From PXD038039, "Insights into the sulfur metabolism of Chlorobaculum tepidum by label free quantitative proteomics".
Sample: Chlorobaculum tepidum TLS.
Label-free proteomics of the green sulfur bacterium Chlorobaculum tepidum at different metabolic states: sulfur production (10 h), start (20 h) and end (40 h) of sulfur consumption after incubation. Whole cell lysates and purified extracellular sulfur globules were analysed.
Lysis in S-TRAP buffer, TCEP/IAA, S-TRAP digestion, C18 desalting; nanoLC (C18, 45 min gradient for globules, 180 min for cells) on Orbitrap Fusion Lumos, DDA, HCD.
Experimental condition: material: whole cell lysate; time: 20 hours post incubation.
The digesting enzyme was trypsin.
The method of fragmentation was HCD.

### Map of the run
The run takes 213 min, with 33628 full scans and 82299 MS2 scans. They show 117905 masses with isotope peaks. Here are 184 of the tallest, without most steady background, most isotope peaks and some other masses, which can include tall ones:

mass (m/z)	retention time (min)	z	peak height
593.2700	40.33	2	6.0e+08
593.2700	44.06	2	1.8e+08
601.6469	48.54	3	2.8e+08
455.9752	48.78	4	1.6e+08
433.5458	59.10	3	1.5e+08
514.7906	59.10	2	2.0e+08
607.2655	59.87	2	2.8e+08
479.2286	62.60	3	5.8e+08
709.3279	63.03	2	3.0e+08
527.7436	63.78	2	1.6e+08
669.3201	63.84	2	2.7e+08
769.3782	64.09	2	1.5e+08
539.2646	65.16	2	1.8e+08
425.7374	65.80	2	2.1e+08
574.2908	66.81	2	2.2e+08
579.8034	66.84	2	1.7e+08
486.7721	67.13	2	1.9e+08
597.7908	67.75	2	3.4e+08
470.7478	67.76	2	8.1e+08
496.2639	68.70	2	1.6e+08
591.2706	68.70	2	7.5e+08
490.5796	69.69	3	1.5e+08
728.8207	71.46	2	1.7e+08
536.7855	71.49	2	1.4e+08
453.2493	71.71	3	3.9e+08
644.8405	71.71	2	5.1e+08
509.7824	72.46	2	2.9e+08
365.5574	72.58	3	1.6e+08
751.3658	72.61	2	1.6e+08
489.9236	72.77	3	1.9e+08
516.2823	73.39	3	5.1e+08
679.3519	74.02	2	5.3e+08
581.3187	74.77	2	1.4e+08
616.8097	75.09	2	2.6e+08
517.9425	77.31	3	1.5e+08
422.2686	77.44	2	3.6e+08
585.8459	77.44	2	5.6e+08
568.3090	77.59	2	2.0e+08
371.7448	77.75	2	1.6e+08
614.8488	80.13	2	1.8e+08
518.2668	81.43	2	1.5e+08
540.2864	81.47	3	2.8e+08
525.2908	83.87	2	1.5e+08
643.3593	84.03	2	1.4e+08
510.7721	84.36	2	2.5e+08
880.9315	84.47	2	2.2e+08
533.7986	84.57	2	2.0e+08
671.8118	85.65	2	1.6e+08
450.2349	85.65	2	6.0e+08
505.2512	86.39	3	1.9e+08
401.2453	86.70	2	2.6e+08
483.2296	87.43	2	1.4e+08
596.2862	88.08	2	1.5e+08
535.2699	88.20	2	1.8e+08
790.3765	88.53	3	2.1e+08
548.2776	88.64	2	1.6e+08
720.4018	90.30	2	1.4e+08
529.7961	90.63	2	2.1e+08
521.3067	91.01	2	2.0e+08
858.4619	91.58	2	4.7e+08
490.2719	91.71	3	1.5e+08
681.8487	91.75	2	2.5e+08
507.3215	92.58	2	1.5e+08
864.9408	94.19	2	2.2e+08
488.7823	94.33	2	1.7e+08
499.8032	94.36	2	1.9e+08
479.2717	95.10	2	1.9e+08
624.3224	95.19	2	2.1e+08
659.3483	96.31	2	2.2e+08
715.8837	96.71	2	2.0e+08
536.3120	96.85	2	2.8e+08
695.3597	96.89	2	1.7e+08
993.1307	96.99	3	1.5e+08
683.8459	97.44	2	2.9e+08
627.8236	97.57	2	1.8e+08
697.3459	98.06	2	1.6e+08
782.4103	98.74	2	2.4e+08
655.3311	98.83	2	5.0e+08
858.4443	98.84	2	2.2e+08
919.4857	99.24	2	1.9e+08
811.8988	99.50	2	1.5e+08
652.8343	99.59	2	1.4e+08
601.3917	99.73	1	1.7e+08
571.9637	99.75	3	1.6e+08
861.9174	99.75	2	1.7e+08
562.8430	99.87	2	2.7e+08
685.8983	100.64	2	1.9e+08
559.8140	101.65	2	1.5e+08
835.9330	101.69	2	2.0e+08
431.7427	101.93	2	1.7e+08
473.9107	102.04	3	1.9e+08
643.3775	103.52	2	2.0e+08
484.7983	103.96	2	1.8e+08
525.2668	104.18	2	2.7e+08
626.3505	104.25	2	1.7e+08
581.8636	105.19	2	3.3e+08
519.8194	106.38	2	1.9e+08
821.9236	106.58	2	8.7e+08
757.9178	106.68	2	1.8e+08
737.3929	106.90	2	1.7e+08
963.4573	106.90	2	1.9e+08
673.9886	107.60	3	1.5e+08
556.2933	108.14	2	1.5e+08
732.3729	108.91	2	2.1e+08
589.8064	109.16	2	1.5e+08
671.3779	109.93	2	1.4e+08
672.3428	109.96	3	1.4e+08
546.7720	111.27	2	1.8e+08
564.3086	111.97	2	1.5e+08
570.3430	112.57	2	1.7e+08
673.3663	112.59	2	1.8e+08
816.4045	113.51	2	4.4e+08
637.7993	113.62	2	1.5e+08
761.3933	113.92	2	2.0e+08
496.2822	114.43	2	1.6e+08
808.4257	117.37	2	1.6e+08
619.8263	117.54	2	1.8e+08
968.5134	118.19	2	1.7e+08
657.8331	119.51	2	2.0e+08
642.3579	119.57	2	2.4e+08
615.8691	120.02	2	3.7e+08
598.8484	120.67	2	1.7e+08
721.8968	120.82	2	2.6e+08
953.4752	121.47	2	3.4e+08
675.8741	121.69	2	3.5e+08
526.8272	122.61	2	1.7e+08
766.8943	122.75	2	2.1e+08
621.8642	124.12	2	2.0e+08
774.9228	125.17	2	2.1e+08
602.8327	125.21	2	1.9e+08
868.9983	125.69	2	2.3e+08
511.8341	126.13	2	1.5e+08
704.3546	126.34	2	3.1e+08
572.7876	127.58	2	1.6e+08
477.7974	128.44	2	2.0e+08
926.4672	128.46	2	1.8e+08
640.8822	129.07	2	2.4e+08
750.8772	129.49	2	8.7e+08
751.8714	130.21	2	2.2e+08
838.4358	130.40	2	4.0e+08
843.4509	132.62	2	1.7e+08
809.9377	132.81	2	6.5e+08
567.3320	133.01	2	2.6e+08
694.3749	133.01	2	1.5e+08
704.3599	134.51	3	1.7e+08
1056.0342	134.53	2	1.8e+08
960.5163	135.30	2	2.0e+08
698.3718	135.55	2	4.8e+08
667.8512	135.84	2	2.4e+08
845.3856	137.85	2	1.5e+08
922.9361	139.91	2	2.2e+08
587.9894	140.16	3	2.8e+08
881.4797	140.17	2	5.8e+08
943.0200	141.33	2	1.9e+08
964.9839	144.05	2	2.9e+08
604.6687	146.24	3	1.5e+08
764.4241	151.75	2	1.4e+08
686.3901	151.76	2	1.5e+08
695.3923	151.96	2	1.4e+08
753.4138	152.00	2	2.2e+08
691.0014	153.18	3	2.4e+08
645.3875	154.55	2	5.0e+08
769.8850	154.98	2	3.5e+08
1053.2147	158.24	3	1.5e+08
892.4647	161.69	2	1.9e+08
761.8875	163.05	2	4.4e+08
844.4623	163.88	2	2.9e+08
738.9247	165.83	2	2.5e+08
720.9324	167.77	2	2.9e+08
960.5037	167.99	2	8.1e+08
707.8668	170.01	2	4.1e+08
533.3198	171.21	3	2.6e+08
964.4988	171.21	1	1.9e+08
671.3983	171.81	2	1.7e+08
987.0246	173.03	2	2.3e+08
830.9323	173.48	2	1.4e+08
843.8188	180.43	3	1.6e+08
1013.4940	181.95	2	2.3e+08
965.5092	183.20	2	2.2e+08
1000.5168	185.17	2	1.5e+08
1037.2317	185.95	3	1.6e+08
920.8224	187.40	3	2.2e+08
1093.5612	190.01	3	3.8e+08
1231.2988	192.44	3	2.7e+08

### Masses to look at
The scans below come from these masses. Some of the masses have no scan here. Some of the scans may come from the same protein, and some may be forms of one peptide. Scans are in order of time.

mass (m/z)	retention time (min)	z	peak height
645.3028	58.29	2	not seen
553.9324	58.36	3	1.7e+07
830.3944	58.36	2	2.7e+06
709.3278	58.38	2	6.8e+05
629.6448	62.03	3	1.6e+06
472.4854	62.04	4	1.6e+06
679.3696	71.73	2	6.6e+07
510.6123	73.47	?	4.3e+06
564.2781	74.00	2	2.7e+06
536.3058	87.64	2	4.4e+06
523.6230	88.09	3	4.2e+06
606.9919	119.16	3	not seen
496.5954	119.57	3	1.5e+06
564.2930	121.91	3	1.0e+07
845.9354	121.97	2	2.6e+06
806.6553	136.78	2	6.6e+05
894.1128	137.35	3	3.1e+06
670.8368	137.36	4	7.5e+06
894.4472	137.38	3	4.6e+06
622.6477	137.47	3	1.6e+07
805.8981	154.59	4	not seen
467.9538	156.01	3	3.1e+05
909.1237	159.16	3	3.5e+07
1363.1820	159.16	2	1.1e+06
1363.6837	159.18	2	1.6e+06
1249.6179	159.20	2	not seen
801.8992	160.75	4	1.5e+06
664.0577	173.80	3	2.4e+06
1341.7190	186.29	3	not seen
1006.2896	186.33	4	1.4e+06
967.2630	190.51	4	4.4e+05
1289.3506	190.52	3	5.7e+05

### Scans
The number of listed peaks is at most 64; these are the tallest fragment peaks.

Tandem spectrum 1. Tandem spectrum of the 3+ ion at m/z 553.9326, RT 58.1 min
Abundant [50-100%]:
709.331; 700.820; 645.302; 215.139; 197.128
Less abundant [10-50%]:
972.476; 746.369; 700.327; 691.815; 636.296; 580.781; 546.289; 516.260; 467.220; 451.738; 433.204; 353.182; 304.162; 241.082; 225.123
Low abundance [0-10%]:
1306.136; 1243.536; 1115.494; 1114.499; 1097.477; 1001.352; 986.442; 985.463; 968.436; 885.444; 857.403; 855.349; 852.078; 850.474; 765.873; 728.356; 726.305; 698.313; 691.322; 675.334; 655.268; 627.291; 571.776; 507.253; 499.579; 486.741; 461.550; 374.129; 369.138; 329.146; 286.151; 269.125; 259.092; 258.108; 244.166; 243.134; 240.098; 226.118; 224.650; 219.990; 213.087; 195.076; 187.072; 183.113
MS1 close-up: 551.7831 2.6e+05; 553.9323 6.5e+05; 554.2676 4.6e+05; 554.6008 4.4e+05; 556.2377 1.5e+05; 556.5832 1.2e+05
What it could be:
1. EIQEEERAELEER | 0.99
Source protein: DNA-directed RNA polymerase subunit omega (CT0248, Q8KFS4)
Interpreted peaks: 304.162 (y2) | 433.204 (y3) | 546.289 (y4) | 675.334 (y5) | 746.369 (y6) | 451.738 (y7++) | 516.260 (y8++) | 580.781 (y9++) | 645.302 (y10++) | 709.331 (y11++) | 765.873 (y12++) | 243.134 (b2) | 985.463 (b8) | 1114.499 (b9) | 286.151 (y2-H2O) | 728.356 (y6-H2O) | 885.444 (y7-NH3) | 507.253 (y8-H2O++) | 571.776 (y9-H2O++) | 636.296 (y10-H2O++) | 700.327 (y11-H2O++) | 700.820 (y11-NH3++) | 225.123 (b2-H2O) | 353.182 (b3-H2O) | 968.436 (b8-NH3) | 1097.477 (b9-NH3) | 215.139 (a2) | 240.098 (internal QE-H2O) | 241.082 (internal EE-H2O) | 258.108 (internal QE) | 259.092 (internal EE) | 1115.494 (b9 isotope)

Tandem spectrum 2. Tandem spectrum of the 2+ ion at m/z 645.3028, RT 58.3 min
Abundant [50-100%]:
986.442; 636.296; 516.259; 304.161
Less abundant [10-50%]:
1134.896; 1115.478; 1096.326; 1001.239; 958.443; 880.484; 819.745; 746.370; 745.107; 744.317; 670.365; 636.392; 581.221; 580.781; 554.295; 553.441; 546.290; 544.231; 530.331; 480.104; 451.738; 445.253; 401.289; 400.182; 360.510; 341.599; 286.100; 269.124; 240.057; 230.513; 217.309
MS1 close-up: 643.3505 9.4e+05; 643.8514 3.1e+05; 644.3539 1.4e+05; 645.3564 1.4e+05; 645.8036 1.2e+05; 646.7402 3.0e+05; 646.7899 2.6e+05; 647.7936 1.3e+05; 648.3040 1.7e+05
Relative to scan 1, the neutral mass is about 370.18 Da lighter. Recurring here: scan 1's y2, y4, y6, y7++, y8++ and y9++. Shifted by that mass: scan 1's b9 to 744.317 (b6 here).
What it could be:
1. EEERAELEER | 0.99
Source protein: DNA-directed RNA polymerase subunit omega (CT0248, Q8KFS4)
Interpreted peaks: 304.161 (y2) | 546.290 (y4) | 746.370 (y6) | 451.738 (y7++) | 516.259 (y8++) | 580.781 (y9++) | 544.231 (b4) | 744.317 (b6) | 986.442 (b8) | 1115.478 (b9) | 958.443 (a8) | 636.296 (parent-H2O++)

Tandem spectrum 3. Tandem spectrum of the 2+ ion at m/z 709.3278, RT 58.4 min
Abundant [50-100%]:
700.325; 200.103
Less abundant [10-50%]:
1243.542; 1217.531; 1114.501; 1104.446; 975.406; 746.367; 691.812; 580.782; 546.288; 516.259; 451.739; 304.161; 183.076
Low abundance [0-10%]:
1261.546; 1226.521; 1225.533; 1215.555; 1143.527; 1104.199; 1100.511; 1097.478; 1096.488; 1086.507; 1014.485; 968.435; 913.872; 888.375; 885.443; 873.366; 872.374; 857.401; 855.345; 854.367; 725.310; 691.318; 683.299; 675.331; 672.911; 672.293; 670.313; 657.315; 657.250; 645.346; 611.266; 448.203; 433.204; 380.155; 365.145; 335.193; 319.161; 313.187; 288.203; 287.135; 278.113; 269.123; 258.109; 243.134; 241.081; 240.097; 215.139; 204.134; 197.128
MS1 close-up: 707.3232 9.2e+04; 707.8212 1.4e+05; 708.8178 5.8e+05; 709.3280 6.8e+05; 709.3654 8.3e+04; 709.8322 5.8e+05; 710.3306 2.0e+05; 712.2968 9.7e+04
Compared with scan 2, this peptide measures about 128.05 Da heavier. The peaks in common include that scan's y2, y4, y6, y7++, y8++ and y9++. Moved by the same mass: scan 2's b4 to 672.293 (b5 here), b6 to 872.374 (b7 here), b8 to 1114.501 (b9 here), b9 to 1243.542 (b10 here).
What it could be:
1. QEEERAELEER | 0.99
Source protein: DNA-directed RNA polymerase subunit omega (CT0248, Q8KFS4)
Interpreted peaks: 304.161 (y2) | 433.204 (y3) | 546.288 (y4) | 675.331 (y5) | 746.367 (y6) | 451.739 (y7++) | 516.259 (y8++) | 580.782 (y9++) | 258.109 (b2) | 672.293 (b5) | 872.374 (b7) | 1114.501 (b9) | 1243.542 (b10) | 287.135 (y2-NH3) | 657.315 (y5-H2O) | 885.443 (y7-NH3) | 1014.485 (y8-NH3) | 1143.527 (y9-NH3) | 240.097 (b2-H2O) | 241.081 (b2-NH3) | 854.367 (b7-H2O) | 855.345 (b7-NH3) | 968.435 (b8-NH3) | 1096.488 (b9-H2O) | 1097.478 (b9-NH3) | 1225.533 (b10-H2O) | 1226.521 (b10-NH3) | 1086.507 (a9) | 1215.555 (a10) | 700.325 (parent-H2O++) | 215.139 (internal EL-CO) | 243.134 (internal EL)

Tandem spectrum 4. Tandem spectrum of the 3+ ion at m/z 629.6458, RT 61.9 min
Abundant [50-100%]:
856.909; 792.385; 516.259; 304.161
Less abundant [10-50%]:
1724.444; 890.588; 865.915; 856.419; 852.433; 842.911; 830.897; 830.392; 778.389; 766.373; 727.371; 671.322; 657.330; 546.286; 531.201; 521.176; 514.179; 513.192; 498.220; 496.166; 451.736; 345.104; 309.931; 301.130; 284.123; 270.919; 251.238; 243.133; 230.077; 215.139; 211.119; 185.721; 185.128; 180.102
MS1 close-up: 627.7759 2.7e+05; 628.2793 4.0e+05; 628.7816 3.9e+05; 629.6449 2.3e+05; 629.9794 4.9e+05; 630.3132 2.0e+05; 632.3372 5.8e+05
Compared with scan 1, the neutral mass is about 227.14 Da heavier. Recurring here: that scan's y2, y4, y7++ and y8++.
What it could be:
1. AREIQEEERAELEER | 0.99
Source protein: DNA-directed RNA polymerase subunit omega (CT0248, Q8KFS4)
Interpreted peaks: 304.161 (y2) | 546.286 (y4) | 451.736 (y7++) | 516.259 (y8++) | 830.392 (y13++) | 727.371 (b6) | 856.419 (b7) | 671.322 (b11++) | 792.385 (b13++) | 856.909 (b14++) | 211.119 (b2-NH3) | 215.139 (internal EI-CO) | 243.133 (internal EI) | 830.897 (y13++ isotope)

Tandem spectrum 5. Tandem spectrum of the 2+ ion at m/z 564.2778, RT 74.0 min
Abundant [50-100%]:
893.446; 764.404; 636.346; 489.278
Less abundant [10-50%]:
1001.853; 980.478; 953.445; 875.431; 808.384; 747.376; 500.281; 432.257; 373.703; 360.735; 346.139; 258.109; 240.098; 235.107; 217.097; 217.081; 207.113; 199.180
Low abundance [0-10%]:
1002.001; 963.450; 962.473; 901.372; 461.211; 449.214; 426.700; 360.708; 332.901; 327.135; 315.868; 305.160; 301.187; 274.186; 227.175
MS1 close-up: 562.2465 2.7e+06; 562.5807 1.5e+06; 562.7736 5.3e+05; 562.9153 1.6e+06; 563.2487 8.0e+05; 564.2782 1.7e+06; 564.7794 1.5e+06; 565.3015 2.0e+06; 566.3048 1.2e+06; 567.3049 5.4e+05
What it could be:
1. FSEQFGGTVR | 0.99
Source protein: ATP synthase protein I (CT0023, Q8KGE5)
Interpreted peaks: 274.186 (y2) | 432.257 (y4) | 489.278 (y5) | 636.346 (y6) | 764.404 (y7) | 893.446 (y8) | 980.478 (y9) | 235.107 (b2) | 747.376 (y7-NH3) | 373.703 (y7-H2O++) | 875.431 (y8-H2O) | 962.473 (y9-H2O) | 963.450 (y9-NH3) | 217.097 (b2-H2O) | 346.139 (b3-H2O) | 207.113 (a2) | 217.081 (internal SE) | 240.098 (internal EQ-H2O) | 258.109 (internal EQ)

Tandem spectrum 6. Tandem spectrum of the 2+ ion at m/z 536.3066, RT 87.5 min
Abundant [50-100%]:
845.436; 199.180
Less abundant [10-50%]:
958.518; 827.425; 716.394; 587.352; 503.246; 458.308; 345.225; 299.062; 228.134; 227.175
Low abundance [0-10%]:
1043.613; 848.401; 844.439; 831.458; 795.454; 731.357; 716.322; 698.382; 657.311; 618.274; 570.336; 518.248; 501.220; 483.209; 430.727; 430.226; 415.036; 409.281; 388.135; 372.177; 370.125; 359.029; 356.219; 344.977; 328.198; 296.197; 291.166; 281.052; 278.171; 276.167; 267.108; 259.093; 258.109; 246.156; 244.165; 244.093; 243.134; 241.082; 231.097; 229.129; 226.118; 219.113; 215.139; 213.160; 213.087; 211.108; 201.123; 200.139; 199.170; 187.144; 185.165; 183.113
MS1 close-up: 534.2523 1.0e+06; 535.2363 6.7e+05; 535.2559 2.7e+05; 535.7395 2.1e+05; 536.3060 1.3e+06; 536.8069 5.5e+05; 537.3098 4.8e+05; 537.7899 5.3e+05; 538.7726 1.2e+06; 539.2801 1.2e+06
What it could be:
1. ILEEEIVAR | 0.99
Source protein: 6-carboxy-5,6,7,8-tetrahydropterin synthase (CT0782, Q8KEA7)
Interpreted peaks: 246.156 (y2) | 345.225 (y3) | 458.308 (y4) | 587.352 (y5) | 716.394 (y6) | 845.436 (y7) | 958.518 (y8) | 227.175 (b2) | 356.219 (b3) | 229.129 (y2-NH3) | 328.198 (y3-NH3) | 698.382 (y6-H2O) | 827.425 (y7-H2O) | 199.180 (a2) | 185.165 (internal IV-CO) | 213.160 (internal IV) | 215.139 (internal LE-CO) | 231.097 (internal EE-CO) | 241.082 (internal EE-H2O) | 243.134 (internal LE) | 259.093 (internal EE) | 370.125 (internal EEE-H2O) | 372.177 (internal LEE) | 388.135 (internal EEE) | 501.220 (internal LEEE)
Probable second peptide in the scan: LNIIDPDSGK/2 at m/z 536.29, with 228.134 (b2) | 291.166 (y3) | 503.246 (y5) | 618.274 (y6) | 731.357 (y7) | 844.439 (y8)

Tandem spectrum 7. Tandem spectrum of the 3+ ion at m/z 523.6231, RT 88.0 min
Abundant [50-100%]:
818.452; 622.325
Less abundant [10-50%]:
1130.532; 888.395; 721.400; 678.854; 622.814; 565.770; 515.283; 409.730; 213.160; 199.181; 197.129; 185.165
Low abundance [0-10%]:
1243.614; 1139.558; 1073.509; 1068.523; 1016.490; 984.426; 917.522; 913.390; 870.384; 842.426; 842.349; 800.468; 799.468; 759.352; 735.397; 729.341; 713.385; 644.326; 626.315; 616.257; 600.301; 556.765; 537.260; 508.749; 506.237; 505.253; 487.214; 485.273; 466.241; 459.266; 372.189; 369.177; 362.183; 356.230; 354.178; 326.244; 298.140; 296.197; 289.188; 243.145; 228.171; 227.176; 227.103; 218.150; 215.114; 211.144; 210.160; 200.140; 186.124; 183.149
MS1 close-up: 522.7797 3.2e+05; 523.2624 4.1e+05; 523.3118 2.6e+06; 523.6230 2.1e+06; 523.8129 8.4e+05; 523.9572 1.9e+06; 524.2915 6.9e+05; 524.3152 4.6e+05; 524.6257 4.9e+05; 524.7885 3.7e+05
What it could be:
1. VLLLGGKEDEPEAAK | 0.99
Source protein: Heptosyltransferase (CT2137, Q8KAL9)
Interpreted peaks: 218.150 (y2) | 289.188 (y3) | 515.283 (y5) | 644.326 (y6) | 759.352 (y7) | 888.395 (y8) | 1016.490 (y9) | 508.749 (y9++) | 1073.509 (y10) | 537.260 (y10++) | 1130.532 (y11) | 565.770 (y11++) | 1243.614 (y12) | 678.854 (y13++) | 735.397 (y14++) | 213.160 (b2) | 326.244 (b3) | 200.140 (y2-H2O) | 626.315 (y6-H2O) | 870.384 (y8-H2O) | 556.765 (y11-H2O++) | 185.165 (a2) | 243.145 (internal GGK) | 298.140 (internal PEA) | 356.230 (internal LGGK) | 369.177 (internal PEAA) | 372.189 (internal GGKE)

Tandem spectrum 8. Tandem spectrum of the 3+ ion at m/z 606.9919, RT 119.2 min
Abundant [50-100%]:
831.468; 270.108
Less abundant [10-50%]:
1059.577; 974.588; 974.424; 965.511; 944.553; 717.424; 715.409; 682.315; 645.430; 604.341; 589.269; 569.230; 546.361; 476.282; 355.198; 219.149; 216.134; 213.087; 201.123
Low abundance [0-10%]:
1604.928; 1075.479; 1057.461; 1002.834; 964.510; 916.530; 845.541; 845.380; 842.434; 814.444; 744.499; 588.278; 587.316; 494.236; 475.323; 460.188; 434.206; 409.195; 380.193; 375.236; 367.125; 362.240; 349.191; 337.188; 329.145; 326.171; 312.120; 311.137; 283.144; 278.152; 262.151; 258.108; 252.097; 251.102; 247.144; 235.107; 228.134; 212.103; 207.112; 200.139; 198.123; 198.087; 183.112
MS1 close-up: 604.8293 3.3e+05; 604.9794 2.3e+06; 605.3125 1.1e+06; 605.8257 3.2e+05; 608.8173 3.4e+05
What it could be:
1. STHENLYETVVAISKK | 0.99
Source protein: DNA-directed RNA polymerase subunit omega (CT0248, Q8KFS4)
Interpreted peaks: 362.240 (y3) | 475.323 (y4) | 546.361 (y5) | 645.430 (y6) | 744.499 (y7) | 845.541 (y8) | 974.588 (y9) | 569.230 (b5) | 682.315 (b6) | 845.380 (b7) | 974.424 (b8) | 1075.479 (b9) | 1057.461 (b9-H2O)

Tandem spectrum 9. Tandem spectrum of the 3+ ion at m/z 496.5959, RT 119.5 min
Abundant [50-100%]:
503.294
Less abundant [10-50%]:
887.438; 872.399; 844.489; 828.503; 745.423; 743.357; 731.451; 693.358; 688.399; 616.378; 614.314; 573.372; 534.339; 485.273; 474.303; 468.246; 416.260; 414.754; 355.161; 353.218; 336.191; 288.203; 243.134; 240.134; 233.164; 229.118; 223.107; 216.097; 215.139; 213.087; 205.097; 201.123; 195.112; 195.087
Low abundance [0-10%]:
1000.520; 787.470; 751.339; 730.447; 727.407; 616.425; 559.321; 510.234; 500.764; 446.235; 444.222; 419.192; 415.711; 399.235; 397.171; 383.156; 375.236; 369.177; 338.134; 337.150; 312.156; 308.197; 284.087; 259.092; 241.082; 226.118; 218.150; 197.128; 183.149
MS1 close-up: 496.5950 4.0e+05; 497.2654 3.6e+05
What it could be:
1. KNELEEELSQLR | 0.99
Source protein: Cell division protein ZapA (CT0732, Q8KEF7)
Interpreted peaks: 288.203 (y2) | 416.260 (y3) | 503.294 (y4) | 616.378 (y5) | 745.423 (y6) | 485.273 (b4) | 614.314 (b5) | 743.357 (b6) | 872.399 (b7) | 399.235 (y3-NH3) | 727.407 (y6-H2O) | 226.118 (b2-NH3) | 355.161 (b3-NH3) | 468.246 (b4-NH3)

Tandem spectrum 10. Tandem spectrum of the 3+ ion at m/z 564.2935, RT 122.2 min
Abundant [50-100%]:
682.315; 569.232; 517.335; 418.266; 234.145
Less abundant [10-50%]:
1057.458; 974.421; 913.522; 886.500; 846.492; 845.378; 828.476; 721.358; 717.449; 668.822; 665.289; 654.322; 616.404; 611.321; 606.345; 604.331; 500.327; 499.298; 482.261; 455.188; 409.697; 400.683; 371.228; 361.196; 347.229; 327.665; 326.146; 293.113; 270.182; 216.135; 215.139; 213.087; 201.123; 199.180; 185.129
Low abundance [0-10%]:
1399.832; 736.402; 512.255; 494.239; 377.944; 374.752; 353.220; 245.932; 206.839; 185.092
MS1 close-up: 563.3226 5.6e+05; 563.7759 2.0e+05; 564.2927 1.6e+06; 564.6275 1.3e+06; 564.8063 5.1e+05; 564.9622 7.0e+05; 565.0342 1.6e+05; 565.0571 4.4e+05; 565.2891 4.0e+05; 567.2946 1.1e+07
Against scan 8, this peptide measures about 128.10 Da lighter. Recurring here: that scan's b5, b6, b7 and b8. Moved by the same mass: scan 8's y3 to 234.145 (y2 here), y4 to 347.229 (y3 here), y5 to 418.266 (y4 here), y6 to 517.335 (y5 here), y7 to 616.404 (y6 here).
What it could be:
1. STHENLYETVVAISK | 0.99
Source protein: DNA-directed RNA polymerase subunit omega (CT0248, Q8KFS4)
Interpreted peaks: 234.145 (y2) | 347.229 (y3) | 418.266 (y4) | 517.335 (y5) | 616.404 (y6) | 717.449 (y7) | 846.492 (y8) | 326.146 (b3) | 455.188 (b4) | 569.232 (b5) | 682.315 (b6) | 845.378 (b7) | 974.421 (b8) | 216.135 (y2-H2O) | 201.123 (y4-NH3++) | 828.476 (y8-H2O) | 665.289 (b6-NH3) | 1057.458 (b9-H2O) | 654.322 (a6) | 185.129 (internal AI) | 270.182 (internal VVA) | 293.113 (internal YE) | 371.228 (internal TVVA) | 494.239 (internal HENL)

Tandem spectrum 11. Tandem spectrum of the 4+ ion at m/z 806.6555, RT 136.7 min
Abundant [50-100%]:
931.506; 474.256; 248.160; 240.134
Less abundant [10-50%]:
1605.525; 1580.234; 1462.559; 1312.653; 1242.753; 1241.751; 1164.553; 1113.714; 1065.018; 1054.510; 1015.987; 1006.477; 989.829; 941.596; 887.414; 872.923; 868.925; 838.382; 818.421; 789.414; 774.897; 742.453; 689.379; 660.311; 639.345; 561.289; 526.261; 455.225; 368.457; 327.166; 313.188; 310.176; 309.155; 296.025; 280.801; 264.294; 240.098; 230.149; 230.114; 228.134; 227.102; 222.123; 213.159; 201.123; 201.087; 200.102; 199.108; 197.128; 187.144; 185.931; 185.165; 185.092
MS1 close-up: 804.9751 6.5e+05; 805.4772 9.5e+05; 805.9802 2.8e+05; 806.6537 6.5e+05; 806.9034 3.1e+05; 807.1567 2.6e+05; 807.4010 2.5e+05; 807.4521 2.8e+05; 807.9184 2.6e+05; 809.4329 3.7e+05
What it could be:
1. EKPTQQALAQYLDHQYDYVLEKSPETK selected as M+1 | 0.85
Source protein: DNA-directed RNA polymerase subunit omega (CT0248, Q8KFS4)
Interpreted peaks: 248.160 (y2) | 474.256 (y4) | 561.289 (y5) | 689.379 (y6) | 818.421 (y7) | 931.506 (y8) | 868.925 (y14++) | 240.134 (b2-H2O) | 1006.477 (b17-H2O++) | 230.149 (a2) | 309.155 (internal PTQ-H2O) | 313.188 (internal QAL) | 327.166 (internal PTQ) | 455.225 (internal PTQQ) | 526.261 (internal PTQQA) | 639.345 (internal PTQQAL)

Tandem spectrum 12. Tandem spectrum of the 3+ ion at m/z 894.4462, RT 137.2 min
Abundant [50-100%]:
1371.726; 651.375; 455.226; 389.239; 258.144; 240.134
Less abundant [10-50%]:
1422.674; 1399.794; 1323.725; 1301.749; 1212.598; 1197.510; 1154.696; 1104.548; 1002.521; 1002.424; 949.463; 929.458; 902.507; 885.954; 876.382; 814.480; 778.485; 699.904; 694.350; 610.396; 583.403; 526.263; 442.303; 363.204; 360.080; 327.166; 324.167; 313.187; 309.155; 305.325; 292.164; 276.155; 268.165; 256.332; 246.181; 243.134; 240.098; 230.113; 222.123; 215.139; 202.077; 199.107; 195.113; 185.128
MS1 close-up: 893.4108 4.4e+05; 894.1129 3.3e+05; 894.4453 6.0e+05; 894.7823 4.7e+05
What it could be:
1. EKPTQQALAQYLDHQYDYVLEK selected as M+1 | 0.90
Source protein: DNA-directed RNA polymerase subunit omega (CT0248, Q8KFS4)
Interpreted peaks: 276.155 (y2) | 389.239 (y3) | 651.375 (y5) | 929.458 (y7) | 1422.674 (y11) | 949.463 (y15++) | 258.144 (b2) | 1371.726 (b12) | 240.134 (b2-H2O) | 694.350 (b6-H2O) | 309.155 (internal PTQ-H2O) | 313.187 (internal QAL) | 327.166 (internal PTQ) | 455.226 (internal PTQQ) | 526.263 (internal PTQQA)

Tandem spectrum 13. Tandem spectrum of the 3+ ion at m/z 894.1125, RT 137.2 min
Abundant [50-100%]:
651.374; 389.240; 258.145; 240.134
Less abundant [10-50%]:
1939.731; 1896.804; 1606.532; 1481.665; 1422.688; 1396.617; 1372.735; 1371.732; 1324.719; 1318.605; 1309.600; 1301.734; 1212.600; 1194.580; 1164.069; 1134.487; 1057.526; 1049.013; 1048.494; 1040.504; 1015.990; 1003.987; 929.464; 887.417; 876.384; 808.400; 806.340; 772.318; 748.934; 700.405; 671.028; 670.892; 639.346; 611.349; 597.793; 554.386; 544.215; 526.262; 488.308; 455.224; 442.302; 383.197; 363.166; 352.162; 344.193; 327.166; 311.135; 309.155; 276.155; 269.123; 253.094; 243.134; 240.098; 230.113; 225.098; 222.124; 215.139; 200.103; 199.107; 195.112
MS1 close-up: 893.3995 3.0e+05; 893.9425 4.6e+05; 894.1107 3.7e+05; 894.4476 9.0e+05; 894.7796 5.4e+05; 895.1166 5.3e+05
What it could be:
1. EKPTQQALAQYLDHQYDYVLEK | 0.99
Source protein: DNA-directed RNA polymerase subunit omega (CT0248, Q8KFS4)
Interpreted peaks: 276.155 (y2) | 389.240 (y3) | 488.308 (y4) | 651.374 (y5) | 929.464 (y7) | 1057.526 (y8) | 1194.580 (y9) | 597.793 (y9++) | 1309.600 (y10) | 1422.688 (y11) | 1049.013 (y17++) | 808.400 (y20+++) | 258.145 (b2) | 1371.732 (b12) | 1040.504 (y8-NH3) | 240.134 (b2-H2O) | 383.197 (b7-H2O++) | 199.107 (internal PT) | 200.103 (internal QA) | 215.139 (internal LE-CO) | 225.098 (internal DH-CO) | 230.113 (internal TQ) | 243.134 (internal LE) | 253.094 (internal DH) | 309.155 (internal PTQ-H2O) | 327.166 (internal PTQ) | 363.166 (internal AQY) | 455.224 (internal PTQQ) | 526.262 (internal PTQQA) | 544.215 (internal DHQY) | 639.346 (internal PTQQAL) | 1372.735 (b12 isotope)

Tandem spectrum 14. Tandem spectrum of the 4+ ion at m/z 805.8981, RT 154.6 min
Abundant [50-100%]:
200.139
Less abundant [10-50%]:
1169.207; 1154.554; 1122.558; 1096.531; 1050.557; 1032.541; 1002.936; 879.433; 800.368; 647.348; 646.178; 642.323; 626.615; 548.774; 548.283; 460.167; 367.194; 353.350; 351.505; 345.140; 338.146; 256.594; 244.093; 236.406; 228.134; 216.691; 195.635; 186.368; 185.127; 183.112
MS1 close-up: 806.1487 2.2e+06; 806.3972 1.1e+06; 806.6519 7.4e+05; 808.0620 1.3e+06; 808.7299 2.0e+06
What it could be:
1. NIDTDQIIPAEHLVYSLSDPEEVKM(+15.99)YGK | 0.60
Source protein: 3-isopropylmalate dehydratase (CT0613, Q8KER9), if the peptide is right
Interpreted peaks: 367.194 (y3) | 642.323 (y5) | 1096.531 (y9) | 548.774 (y9++) | 1154.554 (y20++) | 228.134 (b2) | 800.368 (b7) | 1122.558 (y20-CH4SO++) | 200.139 (a2) | 338.146 (internal AEH) | 345.140 (internal TDQ) | 460.167 (internal DTDQ) | 548.283 (internal PAEHL) | 647.348 (internal PAEHLV)

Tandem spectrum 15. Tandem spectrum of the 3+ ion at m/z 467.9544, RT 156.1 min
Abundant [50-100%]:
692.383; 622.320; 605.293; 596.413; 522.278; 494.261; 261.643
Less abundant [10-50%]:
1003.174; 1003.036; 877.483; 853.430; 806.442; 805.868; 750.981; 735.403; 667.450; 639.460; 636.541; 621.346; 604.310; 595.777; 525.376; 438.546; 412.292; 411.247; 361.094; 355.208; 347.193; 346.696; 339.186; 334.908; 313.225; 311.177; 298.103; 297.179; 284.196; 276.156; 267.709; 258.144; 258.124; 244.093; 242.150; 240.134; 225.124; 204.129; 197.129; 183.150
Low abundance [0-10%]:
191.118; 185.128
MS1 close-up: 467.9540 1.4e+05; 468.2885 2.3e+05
What it could be:
1. KLAVLAAIQFAEK | 0.99
Source protein: Cell division protein ZapA (CT0732, Q8KEF7)
Interpreted peaks: 276.156 (y2) | 347.193 (y3) | 494.261 (y4) | 622.320 (y5) | 735.403 (y6) | 806.442 (y7) | 877.483 (y8) | 313.225 (b3) | 412.292 (b4) | 525.376 (b5) | 596.413 (b6) | 667.450 (b7) | 258.144 (y2-H2O) | 604.310 (y5-H2O) | 605.293 (y5-NH3) | 639.460 (a7) | 185.128 (internal LA) | 242.150 (internal IQ) | 284.196 (internal LAV)

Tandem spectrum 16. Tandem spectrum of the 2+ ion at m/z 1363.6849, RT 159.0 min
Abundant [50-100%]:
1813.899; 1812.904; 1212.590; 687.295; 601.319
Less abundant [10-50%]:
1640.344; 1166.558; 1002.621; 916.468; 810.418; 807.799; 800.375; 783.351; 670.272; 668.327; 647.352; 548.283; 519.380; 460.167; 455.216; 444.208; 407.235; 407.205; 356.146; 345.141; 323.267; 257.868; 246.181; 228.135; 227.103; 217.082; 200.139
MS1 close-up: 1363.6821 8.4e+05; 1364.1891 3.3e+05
What it could be:
1. NIDTDQIIPAEHLVYSLSDPEEVK selected as M+1 | 0.90
Source protein: 3-isopropylmalate dehydratase (CT0613, Q8KER9)
Interpreted peaks: 246.181 (y2) | 601.319 (y5) | 916.468 (y8) | 1166.558 (y10) | 1812.904 (y16) | 228.135 (b2) | 444.208 (b4) | 687.295 (b6) | 800.375 (b7) | 670.272 (b6-NH3) | 783.351 (b7-NH3) | 200.139 (a2) | 217.082 (internal DT) | 227.103 (internal PE) | 345.141 (internal TDQ) | 356.146 (internal PEE) | 455.216 (internal PEEV) | 460.167 (internal DTDQ) | 548.283 (internal PAEHL) | 647.352 (internal PAEHLV) | 1813.899 (y16 isotope)

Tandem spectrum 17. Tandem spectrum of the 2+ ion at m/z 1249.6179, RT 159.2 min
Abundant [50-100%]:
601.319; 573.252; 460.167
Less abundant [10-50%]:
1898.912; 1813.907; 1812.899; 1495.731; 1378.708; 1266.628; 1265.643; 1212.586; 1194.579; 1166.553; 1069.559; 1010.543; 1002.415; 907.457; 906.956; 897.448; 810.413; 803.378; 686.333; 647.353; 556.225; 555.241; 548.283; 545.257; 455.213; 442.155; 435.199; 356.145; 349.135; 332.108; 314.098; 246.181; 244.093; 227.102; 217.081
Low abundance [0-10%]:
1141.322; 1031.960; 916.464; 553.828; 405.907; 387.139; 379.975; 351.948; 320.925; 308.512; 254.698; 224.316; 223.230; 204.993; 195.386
What it could be:
1. DTDQIIPAEHLVYSLSDPEEVK | 0.99
Source protein: 3-isopropylmalate dehydratase (CT0613, Q8KER9)
Interpreted peaks: 246.181 (y2) | 601.319 (y5) | 803.378 (y7) | 916.464 (y8) | 1166.553 (y10) | 1378.708 (y12) | 1812.899 (y16) | 906.956 (y16++) | 217.081 (b2) | 332.108 (b3) | 460.167 (b4) | 573.252 (b5) | 686.333 (b6) | 1495.731 (b13) | 314.098 (b3-H2O) | 442.155 (b4-H2O) | 555.241 (b5-H2O) | 556.225 (b5-NH3) | 545.257 (a5) | 227.102 (internal PE) | 244.093 (internal DQ) | 356.145 (internal PEE) | 435.199 (internal PAEH) | 455.213 (internal PEEV) | 548.283 (internal PAEHL) | 647.353 (internal PAEHLV) | 907.457 (y16++ isotope) | 1813.907 (y16 isotope)

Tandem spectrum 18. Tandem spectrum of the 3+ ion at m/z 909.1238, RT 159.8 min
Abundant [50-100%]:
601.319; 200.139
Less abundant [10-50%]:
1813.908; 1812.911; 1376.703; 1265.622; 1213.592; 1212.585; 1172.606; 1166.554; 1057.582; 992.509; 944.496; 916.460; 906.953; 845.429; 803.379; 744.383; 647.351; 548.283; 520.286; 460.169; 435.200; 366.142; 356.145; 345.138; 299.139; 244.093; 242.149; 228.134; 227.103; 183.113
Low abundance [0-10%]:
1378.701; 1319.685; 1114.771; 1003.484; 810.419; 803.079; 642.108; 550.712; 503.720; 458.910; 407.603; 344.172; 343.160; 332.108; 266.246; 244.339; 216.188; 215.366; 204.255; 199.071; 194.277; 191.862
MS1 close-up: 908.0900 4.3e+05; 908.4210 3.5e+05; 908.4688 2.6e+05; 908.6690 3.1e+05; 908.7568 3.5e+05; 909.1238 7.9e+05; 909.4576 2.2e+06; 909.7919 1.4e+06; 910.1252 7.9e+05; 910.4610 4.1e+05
Compared with scan 17, the neutral mass is about 227.13 Da heavier. Shared peaks include scan 17's y5, y7, y8, y10, y12, y16 and y16++.
What it could be:
1. NIDTDQIIPAEHLVYSLSDPEEVK | 0.90
Source protein: 3-isopropylmalate dehydratase (CT0613, Q8KER9)
Interpreted peaks: 601.319 (y5) | 803.379 (y7) | 916.460 (y8) | 1003.484 (y9) | 1166.554 (y10) | 1265.622 (y11) | 1378.701 (y12) | 1812.911 (y16) | 906.953 (y16++) | 228.134 (b2) | 343.160 (b3) | 992.509 (b9-H2O) | 200.139 (a2) | 332.108 (internal DTD) | 345.138 (internal TDQ) | 356.145 (internal PEE) | 435.200 (internal PAEH) | 460.169 (internal DTDQ) | 548.283 (internal PAEHL) | 647.351 (internal PAEHLV) | 1813.908 (y16 isotope)

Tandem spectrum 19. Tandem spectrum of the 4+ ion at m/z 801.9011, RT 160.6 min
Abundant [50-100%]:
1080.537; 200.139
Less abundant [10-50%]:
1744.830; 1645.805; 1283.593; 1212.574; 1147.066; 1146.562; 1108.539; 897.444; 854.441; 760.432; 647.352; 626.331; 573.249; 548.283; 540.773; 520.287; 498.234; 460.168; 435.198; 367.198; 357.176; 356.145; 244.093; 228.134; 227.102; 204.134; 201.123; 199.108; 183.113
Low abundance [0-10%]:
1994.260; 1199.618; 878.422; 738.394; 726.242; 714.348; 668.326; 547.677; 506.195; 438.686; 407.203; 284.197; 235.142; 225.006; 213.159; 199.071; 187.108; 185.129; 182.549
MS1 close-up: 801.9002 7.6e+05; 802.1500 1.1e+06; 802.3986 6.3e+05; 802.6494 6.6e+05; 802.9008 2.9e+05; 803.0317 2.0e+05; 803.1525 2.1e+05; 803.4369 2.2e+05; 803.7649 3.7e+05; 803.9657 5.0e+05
Against scan 18, this peptide measures about 479.23 Da heavier. Recurring here: scan 18's b2. Moved by the same mass, divided by the ion's charge: scan 18's y5 to 1080.537 (y9 here), y11 to 1744.830 (y15 here), y16++ to 1146.562 (y20++ here).
What it could be:
1. NIDTDQIIPAEHLVYSLSDPEEVKMYGK | 0.90
Source protein: 3-isopropylmalate dehydratase (CT0613, Q8KER9)
Interpreted peaks: 204.134 (y2) | 367.198 (y3) | 498.234 (y4) | 626.331 (y5) | 854.441 (y7) | 1080.537 (y9) | 540.773 (y9++) | 1744.830 (y15) | 1146.562 (y20++) | 228.134 (b2) | 187.108 (y2-NH3) | 200.139 (a2) | 356.145 (internal PEE) | 357.176 (internal DQI) | 435.198 (internal PAEH) | 460.168 (internal DTDQ) | 548.283 (internal PAEHL) | 647.352 (internal PAEHLV) | 714.348 (internal PEEVKM) | 1147.066 (y20++ isotope)

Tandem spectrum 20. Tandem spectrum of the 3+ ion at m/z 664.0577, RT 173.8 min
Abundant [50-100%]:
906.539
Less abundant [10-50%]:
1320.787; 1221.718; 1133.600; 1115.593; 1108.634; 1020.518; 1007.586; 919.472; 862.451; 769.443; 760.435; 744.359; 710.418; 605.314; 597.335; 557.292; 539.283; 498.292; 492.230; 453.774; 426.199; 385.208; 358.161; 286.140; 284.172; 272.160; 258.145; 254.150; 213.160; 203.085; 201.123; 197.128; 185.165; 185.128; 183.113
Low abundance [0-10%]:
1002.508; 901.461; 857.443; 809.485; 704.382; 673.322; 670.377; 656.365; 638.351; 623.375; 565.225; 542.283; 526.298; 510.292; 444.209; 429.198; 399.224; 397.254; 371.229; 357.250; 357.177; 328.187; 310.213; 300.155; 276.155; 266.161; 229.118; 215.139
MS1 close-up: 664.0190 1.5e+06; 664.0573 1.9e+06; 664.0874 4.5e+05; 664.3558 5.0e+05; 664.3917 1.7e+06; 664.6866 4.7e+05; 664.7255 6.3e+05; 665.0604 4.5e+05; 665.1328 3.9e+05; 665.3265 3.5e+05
What it could be:
1. LSAIGDIVLTTPVLAELHK | 0.99
Source protein: Heptosyltransferase (CT2137, Q8KAL9)
Interpreted peaks: 284.172 (y2) | 397.254 (y3) | 526.298 (y4) | 597.335 (y5) | 710.418 (y6) | 809.485 (y7) | 906.539 (y8) | 453.774 (y8++) | 1007.586 (y9) | 1108.634 (y10) | 1221.718 (y11) | 1320.787 (y12) | 201.123 (b2) | 272.160 (b3) | 557.292 (b6) | 670.377 (b7) | 769.443 (b8) | 266.161 (y2-H2O) | 183.113 (b2-H2O) | 254.150 (b3-H2O) | 539.283 (b6-H2O) | 185.128 (internal AI) | 185.165 (internal IV-CO) | 197.128 (internal PV) | 213.160 (internal IV) | 215.139 (internal LT) | 229.118 (internal DI) | 286.140 (internal IGD) | 300.155 (internal TTP) | 310.213 (internal PVL) | 328.187 (internal DIV) | 357.177 (internal AIGD) | 385.208 (internal GDIV) | 399.224 (internal IGDI) | 510.292 (internal PVLAE) | 623.375 (internal PVLAEL)

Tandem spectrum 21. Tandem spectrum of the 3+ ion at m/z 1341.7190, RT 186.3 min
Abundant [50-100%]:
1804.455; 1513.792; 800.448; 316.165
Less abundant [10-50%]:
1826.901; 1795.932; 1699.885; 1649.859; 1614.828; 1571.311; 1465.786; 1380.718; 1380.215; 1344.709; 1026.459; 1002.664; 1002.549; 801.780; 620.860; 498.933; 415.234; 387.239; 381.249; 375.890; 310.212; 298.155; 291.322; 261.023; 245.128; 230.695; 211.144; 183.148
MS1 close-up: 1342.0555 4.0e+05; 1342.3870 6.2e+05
What it could be:
1. APFVPLVASNPAVASVVTPESLAAGSAYDLVLDLQNNRR selected as M+1 | 0.55
Source protein: Heptosyltransferase (CT2137, Q8KAL9), if the peptide is right
Interpreted peaks: 800.448 (y6) | 620.860 (y10++) | 1344.709 (y25++) | 1380.215 (y26++) | 1513.792 (y29++) | 1649.859 (y32++) | 1804.455 (y35++) | 316.165 (b3) | 415.234 (b4) | 1795.932 (y35-NH3++) | 298.155 (b3-H2O) | 387.239 (a4) | 183.148 (internal PL-CO) | 211.144 (internal PL) | 245.128 (internal PF) | 310.212 (internal VPL) | 381.249 (internal PLVA) | 1380.718 (y26++ isotope)

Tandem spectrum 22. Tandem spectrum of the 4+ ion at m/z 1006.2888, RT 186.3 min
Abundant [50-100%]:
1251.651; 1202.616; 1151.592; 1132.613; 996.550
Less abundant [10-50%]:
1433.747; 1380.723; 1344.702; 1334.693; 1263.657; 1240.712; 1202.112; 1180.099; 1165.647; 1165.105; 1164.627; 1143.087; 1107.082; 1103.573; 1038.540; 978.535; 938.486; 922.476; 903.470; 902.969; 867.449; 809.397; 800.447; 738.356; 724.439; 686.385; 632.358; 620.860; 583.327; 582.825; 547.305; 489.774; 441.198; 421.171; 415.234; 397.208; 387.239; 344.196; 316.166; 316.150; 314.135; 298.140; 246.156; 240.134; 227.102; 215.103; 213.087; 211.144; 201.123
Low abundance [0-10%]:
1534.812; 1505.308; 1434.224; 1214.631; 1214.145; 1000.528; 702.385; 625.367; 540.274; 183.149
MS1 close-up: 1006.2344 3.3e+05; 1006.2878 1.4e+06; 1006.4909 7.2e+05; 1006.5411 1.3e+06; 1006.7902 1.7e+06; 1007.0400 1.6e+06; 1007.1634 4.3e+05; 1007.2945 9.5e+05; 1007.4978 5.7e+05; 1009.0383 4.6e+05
What it could be:
1. APFVPLVASNPAVASVVTPESLAAGSAYDLVLDLQNNRR | 0.90
Source protein: Heptosyltransferase (CT2137, Q8KAL9)
Interpreted peaks: 800.447 (y6) | 1240.712 (y10) | 620.860 (y10++) | 867.449 (y15++) | 902.969 (y16++) | 938.486 (y17++) | 1038.540 (y19++) | 1151.592 (y21++) | 1202.112 (y22++) | 1251.651 (y23++) | 1344.702 (y25++) | 316.166 (b3) | 415.234 (b4) | 625.367 (b6) | 724.439 (b7) | 996.550 (b10) | 1143.087 (y21-NH3++) | 978.535 (b10-H2O) | 387.239 (a4) | 183.149 (internal PL-CO) | 201.123 (internal VT) | 211.144 (internal PL) | 227.102 (internal PE) | 314.135 (internal PES) | 344.196 (internal PFV) | 903.470 (y16++ isotope) | 1202.616 (y22++ isotope)
Probable second peptide in the scan: VDTVYEQMVFAEATVAMPLIAGYAYHK/3 at m/z 1006.49, with 215.103 (b2) | 316.150 (b3) | 738.356 (y6) | 809.397 (y7) | 922.476 (y8) | 1132.613 (y10) | 1263.657 (y11) | 1334.693 (y12) | 1534.812 (y14)

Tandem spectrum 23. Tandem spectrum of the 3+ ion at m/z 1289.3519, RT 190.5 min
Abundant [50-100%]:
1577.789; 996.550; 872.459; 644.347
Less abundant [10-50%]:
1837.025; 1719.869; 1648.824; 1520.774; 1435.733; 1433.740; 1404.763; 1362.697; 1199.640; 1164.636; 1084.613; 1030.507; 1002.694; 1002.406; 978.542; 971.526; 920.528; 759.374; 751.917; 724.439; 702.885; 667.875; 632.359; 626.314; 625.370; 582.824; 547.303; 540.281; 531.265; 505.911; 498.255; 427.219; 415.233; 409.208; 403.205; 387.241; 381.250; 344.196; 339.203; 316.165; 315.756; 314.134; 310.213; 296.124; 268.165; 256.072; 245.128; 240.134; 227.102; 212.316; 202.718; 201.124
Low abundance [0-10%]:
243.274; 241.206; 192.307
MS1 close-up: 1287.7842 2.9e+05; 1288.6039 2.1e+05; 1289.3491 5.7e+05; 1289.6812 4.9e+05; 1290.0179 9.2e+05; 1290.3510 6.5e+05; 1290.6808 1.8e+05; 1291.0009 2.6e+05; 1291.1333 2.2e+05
Relative to scan 22, this peptide measures about 156.09 Da lighter. Recurring here: that scan's b3, b4, b6, b7 and b10. Shifted by that mass: that scan's y6 to 644.347 (y5 here), y10 to 1084.613 (y9 here).
What it could be:
1. APFVPLVASNPAVASVVTPESLAAGSAYDLVLDLQNNR | 0.99
Source protein: Heptosyltransferase (CT2137, Q8KAL9)
Interpreted peaks: 403.205 (y3) | 531.265 (y4) | 644.347 (y5) | 759.374 (y6) | 872.459 (y7) | 971.526 (y8) | 1084.613 (y9) | 1199.640 (y10) | 1362.697 (y11) | 1433.740 (y12) | 1520.774 (y13) | 1577.789 (y14) | 1648.824 (y15) | 1719.869 (y16) | 316.165 (b3) | 415.233 (b4) | 625.370 (b6) | 724.439 (b7) | 996.550 (b10) | 1164.636 (b12) | 978.542 (b10-H2O) | 1404.763 (b15-NH3) | 387.241 (a4) | 201.124 (internal VT) | 227.102 (internal PE) | 245.128 (internal PF) | 268.165 (internal PAV) | 296.124 (internal PES-H2O) | 310.213 (internal VPL) | 314.134 (internal PES) | 339.203 (internal PAVA) | 344.196 (internal PFV) | 381.250 (internal PLVA) | 427.219 (internal VTPE) | 498.255 (internal PESLA)

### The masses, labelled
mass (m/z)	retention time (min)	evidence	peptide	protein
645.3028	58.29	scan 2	EEERAELEER	DNA-directed RNA polymerase subunit omega (Q8KFS4)
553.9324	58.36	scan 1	EIQEEERAELEER	DNA-directed RNA polymerase subunit omega (Q8KFS4)
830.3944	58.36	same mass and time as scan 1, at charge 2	EIQEEERAELEER	DNA-directed RNA polymerase subunit omega (Q8KFS4)
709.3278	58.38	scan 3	QEEERAELEER	DNA-directed RNA polymerase subunit omega (Q8KFS4)
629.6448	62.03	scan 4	AREIQEEERAELEER	DNA-directed RNA polymerase subunit omega (Q8KFS4)
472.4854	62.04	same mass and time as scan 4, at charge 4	AREIQEEERAELEER	DNA-directed RNA polymerase subunit omega (Q8KFS4)
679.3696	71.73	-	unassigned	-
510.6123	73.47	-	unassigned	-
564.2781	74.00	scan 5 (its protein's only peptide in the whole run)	FSEQFGGTVR	ATP synthase protein I (Q8KGE5) (rests on one peptide)
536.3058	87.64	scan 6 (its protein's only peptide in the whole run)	ILEEEIVAR	6-carboxy-5,6,7,8-tetrahydropterin synthase (Q8KEA7) (rests on one peptide)
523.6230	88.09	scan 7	VLLLGGKEDEPEAAK	Heptosyltransferase (Q8KAL9)
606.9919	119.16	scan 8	STHENLYETVVAISKK	DNA-directed RNA polymerase subunit omega (Q8KFS4)
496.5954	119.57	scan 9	KNELEEELSQLR	Cell division protein ZapA (Q8KEF7)
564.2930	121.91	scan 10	STHENLYETVVAISK	DNA-directed RNA polymerase subunit omega (Q8KFS4)
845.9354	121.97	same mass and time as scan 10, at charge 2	STHENLYETVVAISK	DNA-directed RNA polymerase subunit omega (Q8KFS4)
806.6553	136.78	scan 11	EKPTQQALAQYLDHQYDYVLEKSPETK selected as M+1	DNA-directed RNA polymerase subunit omega (Q8KFS4)
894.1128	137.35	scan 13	EKPTQQALAQYLDHQYDYVLEK	DNA-directed RNA polymerase subunit omega (Q8KFS4)
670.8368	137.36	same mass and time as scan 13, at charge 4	EKPTQQALAQYLDHQYDYVLEK	DNA-directed RNA polymerase subunit omega (Q8KFS4)
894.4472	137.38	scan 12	EKPTQQALAQYLDHQYDYVLEK selected as M+1	DNA-directed RNA polymerase subunit omega (Q8KFS4)
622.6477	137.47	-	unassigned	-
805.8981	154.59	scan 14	NIDTDQIIPAEHLVYSLSDPEEVKM(+15.99)YGK (uncertain)	3-isopropylmalate dehydratase (Q8KER9), if the peptide is right
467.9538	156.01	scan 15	KLAVLAAIQFAEK	Cell division protein ZapA (Q8KEF7)
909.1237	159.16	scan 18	NIDTDQIIPAEHLVYSLSDPEEVK	3-isopropylmalate dehydratase (Q8KER9)
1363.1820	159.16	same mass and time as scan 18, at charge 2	NIDTDQIIPAEHLVYSLSDPEEVK	3-isopropylmalate dehydratase (Q8KER9)
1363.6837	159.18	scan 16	NIDTDQIIPAEHLVYSLSDPEEVK selected as M+1	3-isopropylmalate dehydratase (Q8KER9)
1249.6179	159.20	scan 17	DTDQIIPAEHLVYSLSDPEEVK	3-isopropylmalate dehydratase (Q8KER9)
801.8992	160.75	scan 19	NIDTDQIIPAEHLVYSLSDPEEVKMYGK	3-isopropylmalate dehydratase (Q8KER9)
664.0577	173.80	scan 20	LSAIGDIVLTTPVLAELHK	Heptosyltransferase (Q8KAL9)
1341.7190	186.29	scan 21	APFVPLVASNPAVASVVTPESLAAGSAYDLVLDLQNNRR selected as M+1 (uncertain)	Heptosyltransferase (Q8KAL9), if the peptide is right
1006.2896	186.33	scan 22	APFVPLVASNPAVASVVTPESLAAGSAYDLVLDLQNNRR	Heptosyltransferase (Q8KAL9)
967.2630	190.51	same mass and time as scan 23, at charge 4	APFVPLVASNPAVASVVTPESLAAGSAYDLVLDLQNNR	Heptosyltransferase (Q8KAL9)
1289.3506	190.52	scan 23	APFVPLVASNPAVASVVTPESLAAGSAYDLVLDLQNNR	Heptosyltransferase (Q8KAL9)

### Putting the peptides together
- Scans 1, 2, 3, 4, 8, 10, 11, 12 and 13: 8 peptides of DNA-directed RNA polymerase subunit omega (CT0248, Q8KFS4). These scans cover residues 13-43 and 78-104 of its 117 residues.
- Scans 7, 20, 22 and 23: 4 peptides of Heptosyltransferase (CT2137, Q8KAL9). These scans cover residues 21-39, 52-90 and 205-219 of its 342 residues. Scan 21 may belong here too.
- Scans 9 and 15: 2 peptides of Cell division protein ZapA (CT0732, Q8KEF7). These scans cover residues 50-74 of its 89 residues.
- Scans 16, 17, 18 and 19: 3 peptides of 3-isopropylmalate dehydratase (CT0613, Q8KER9). These scans cover residues 15-42 of its 190 residues. Scan 14 may belong here too.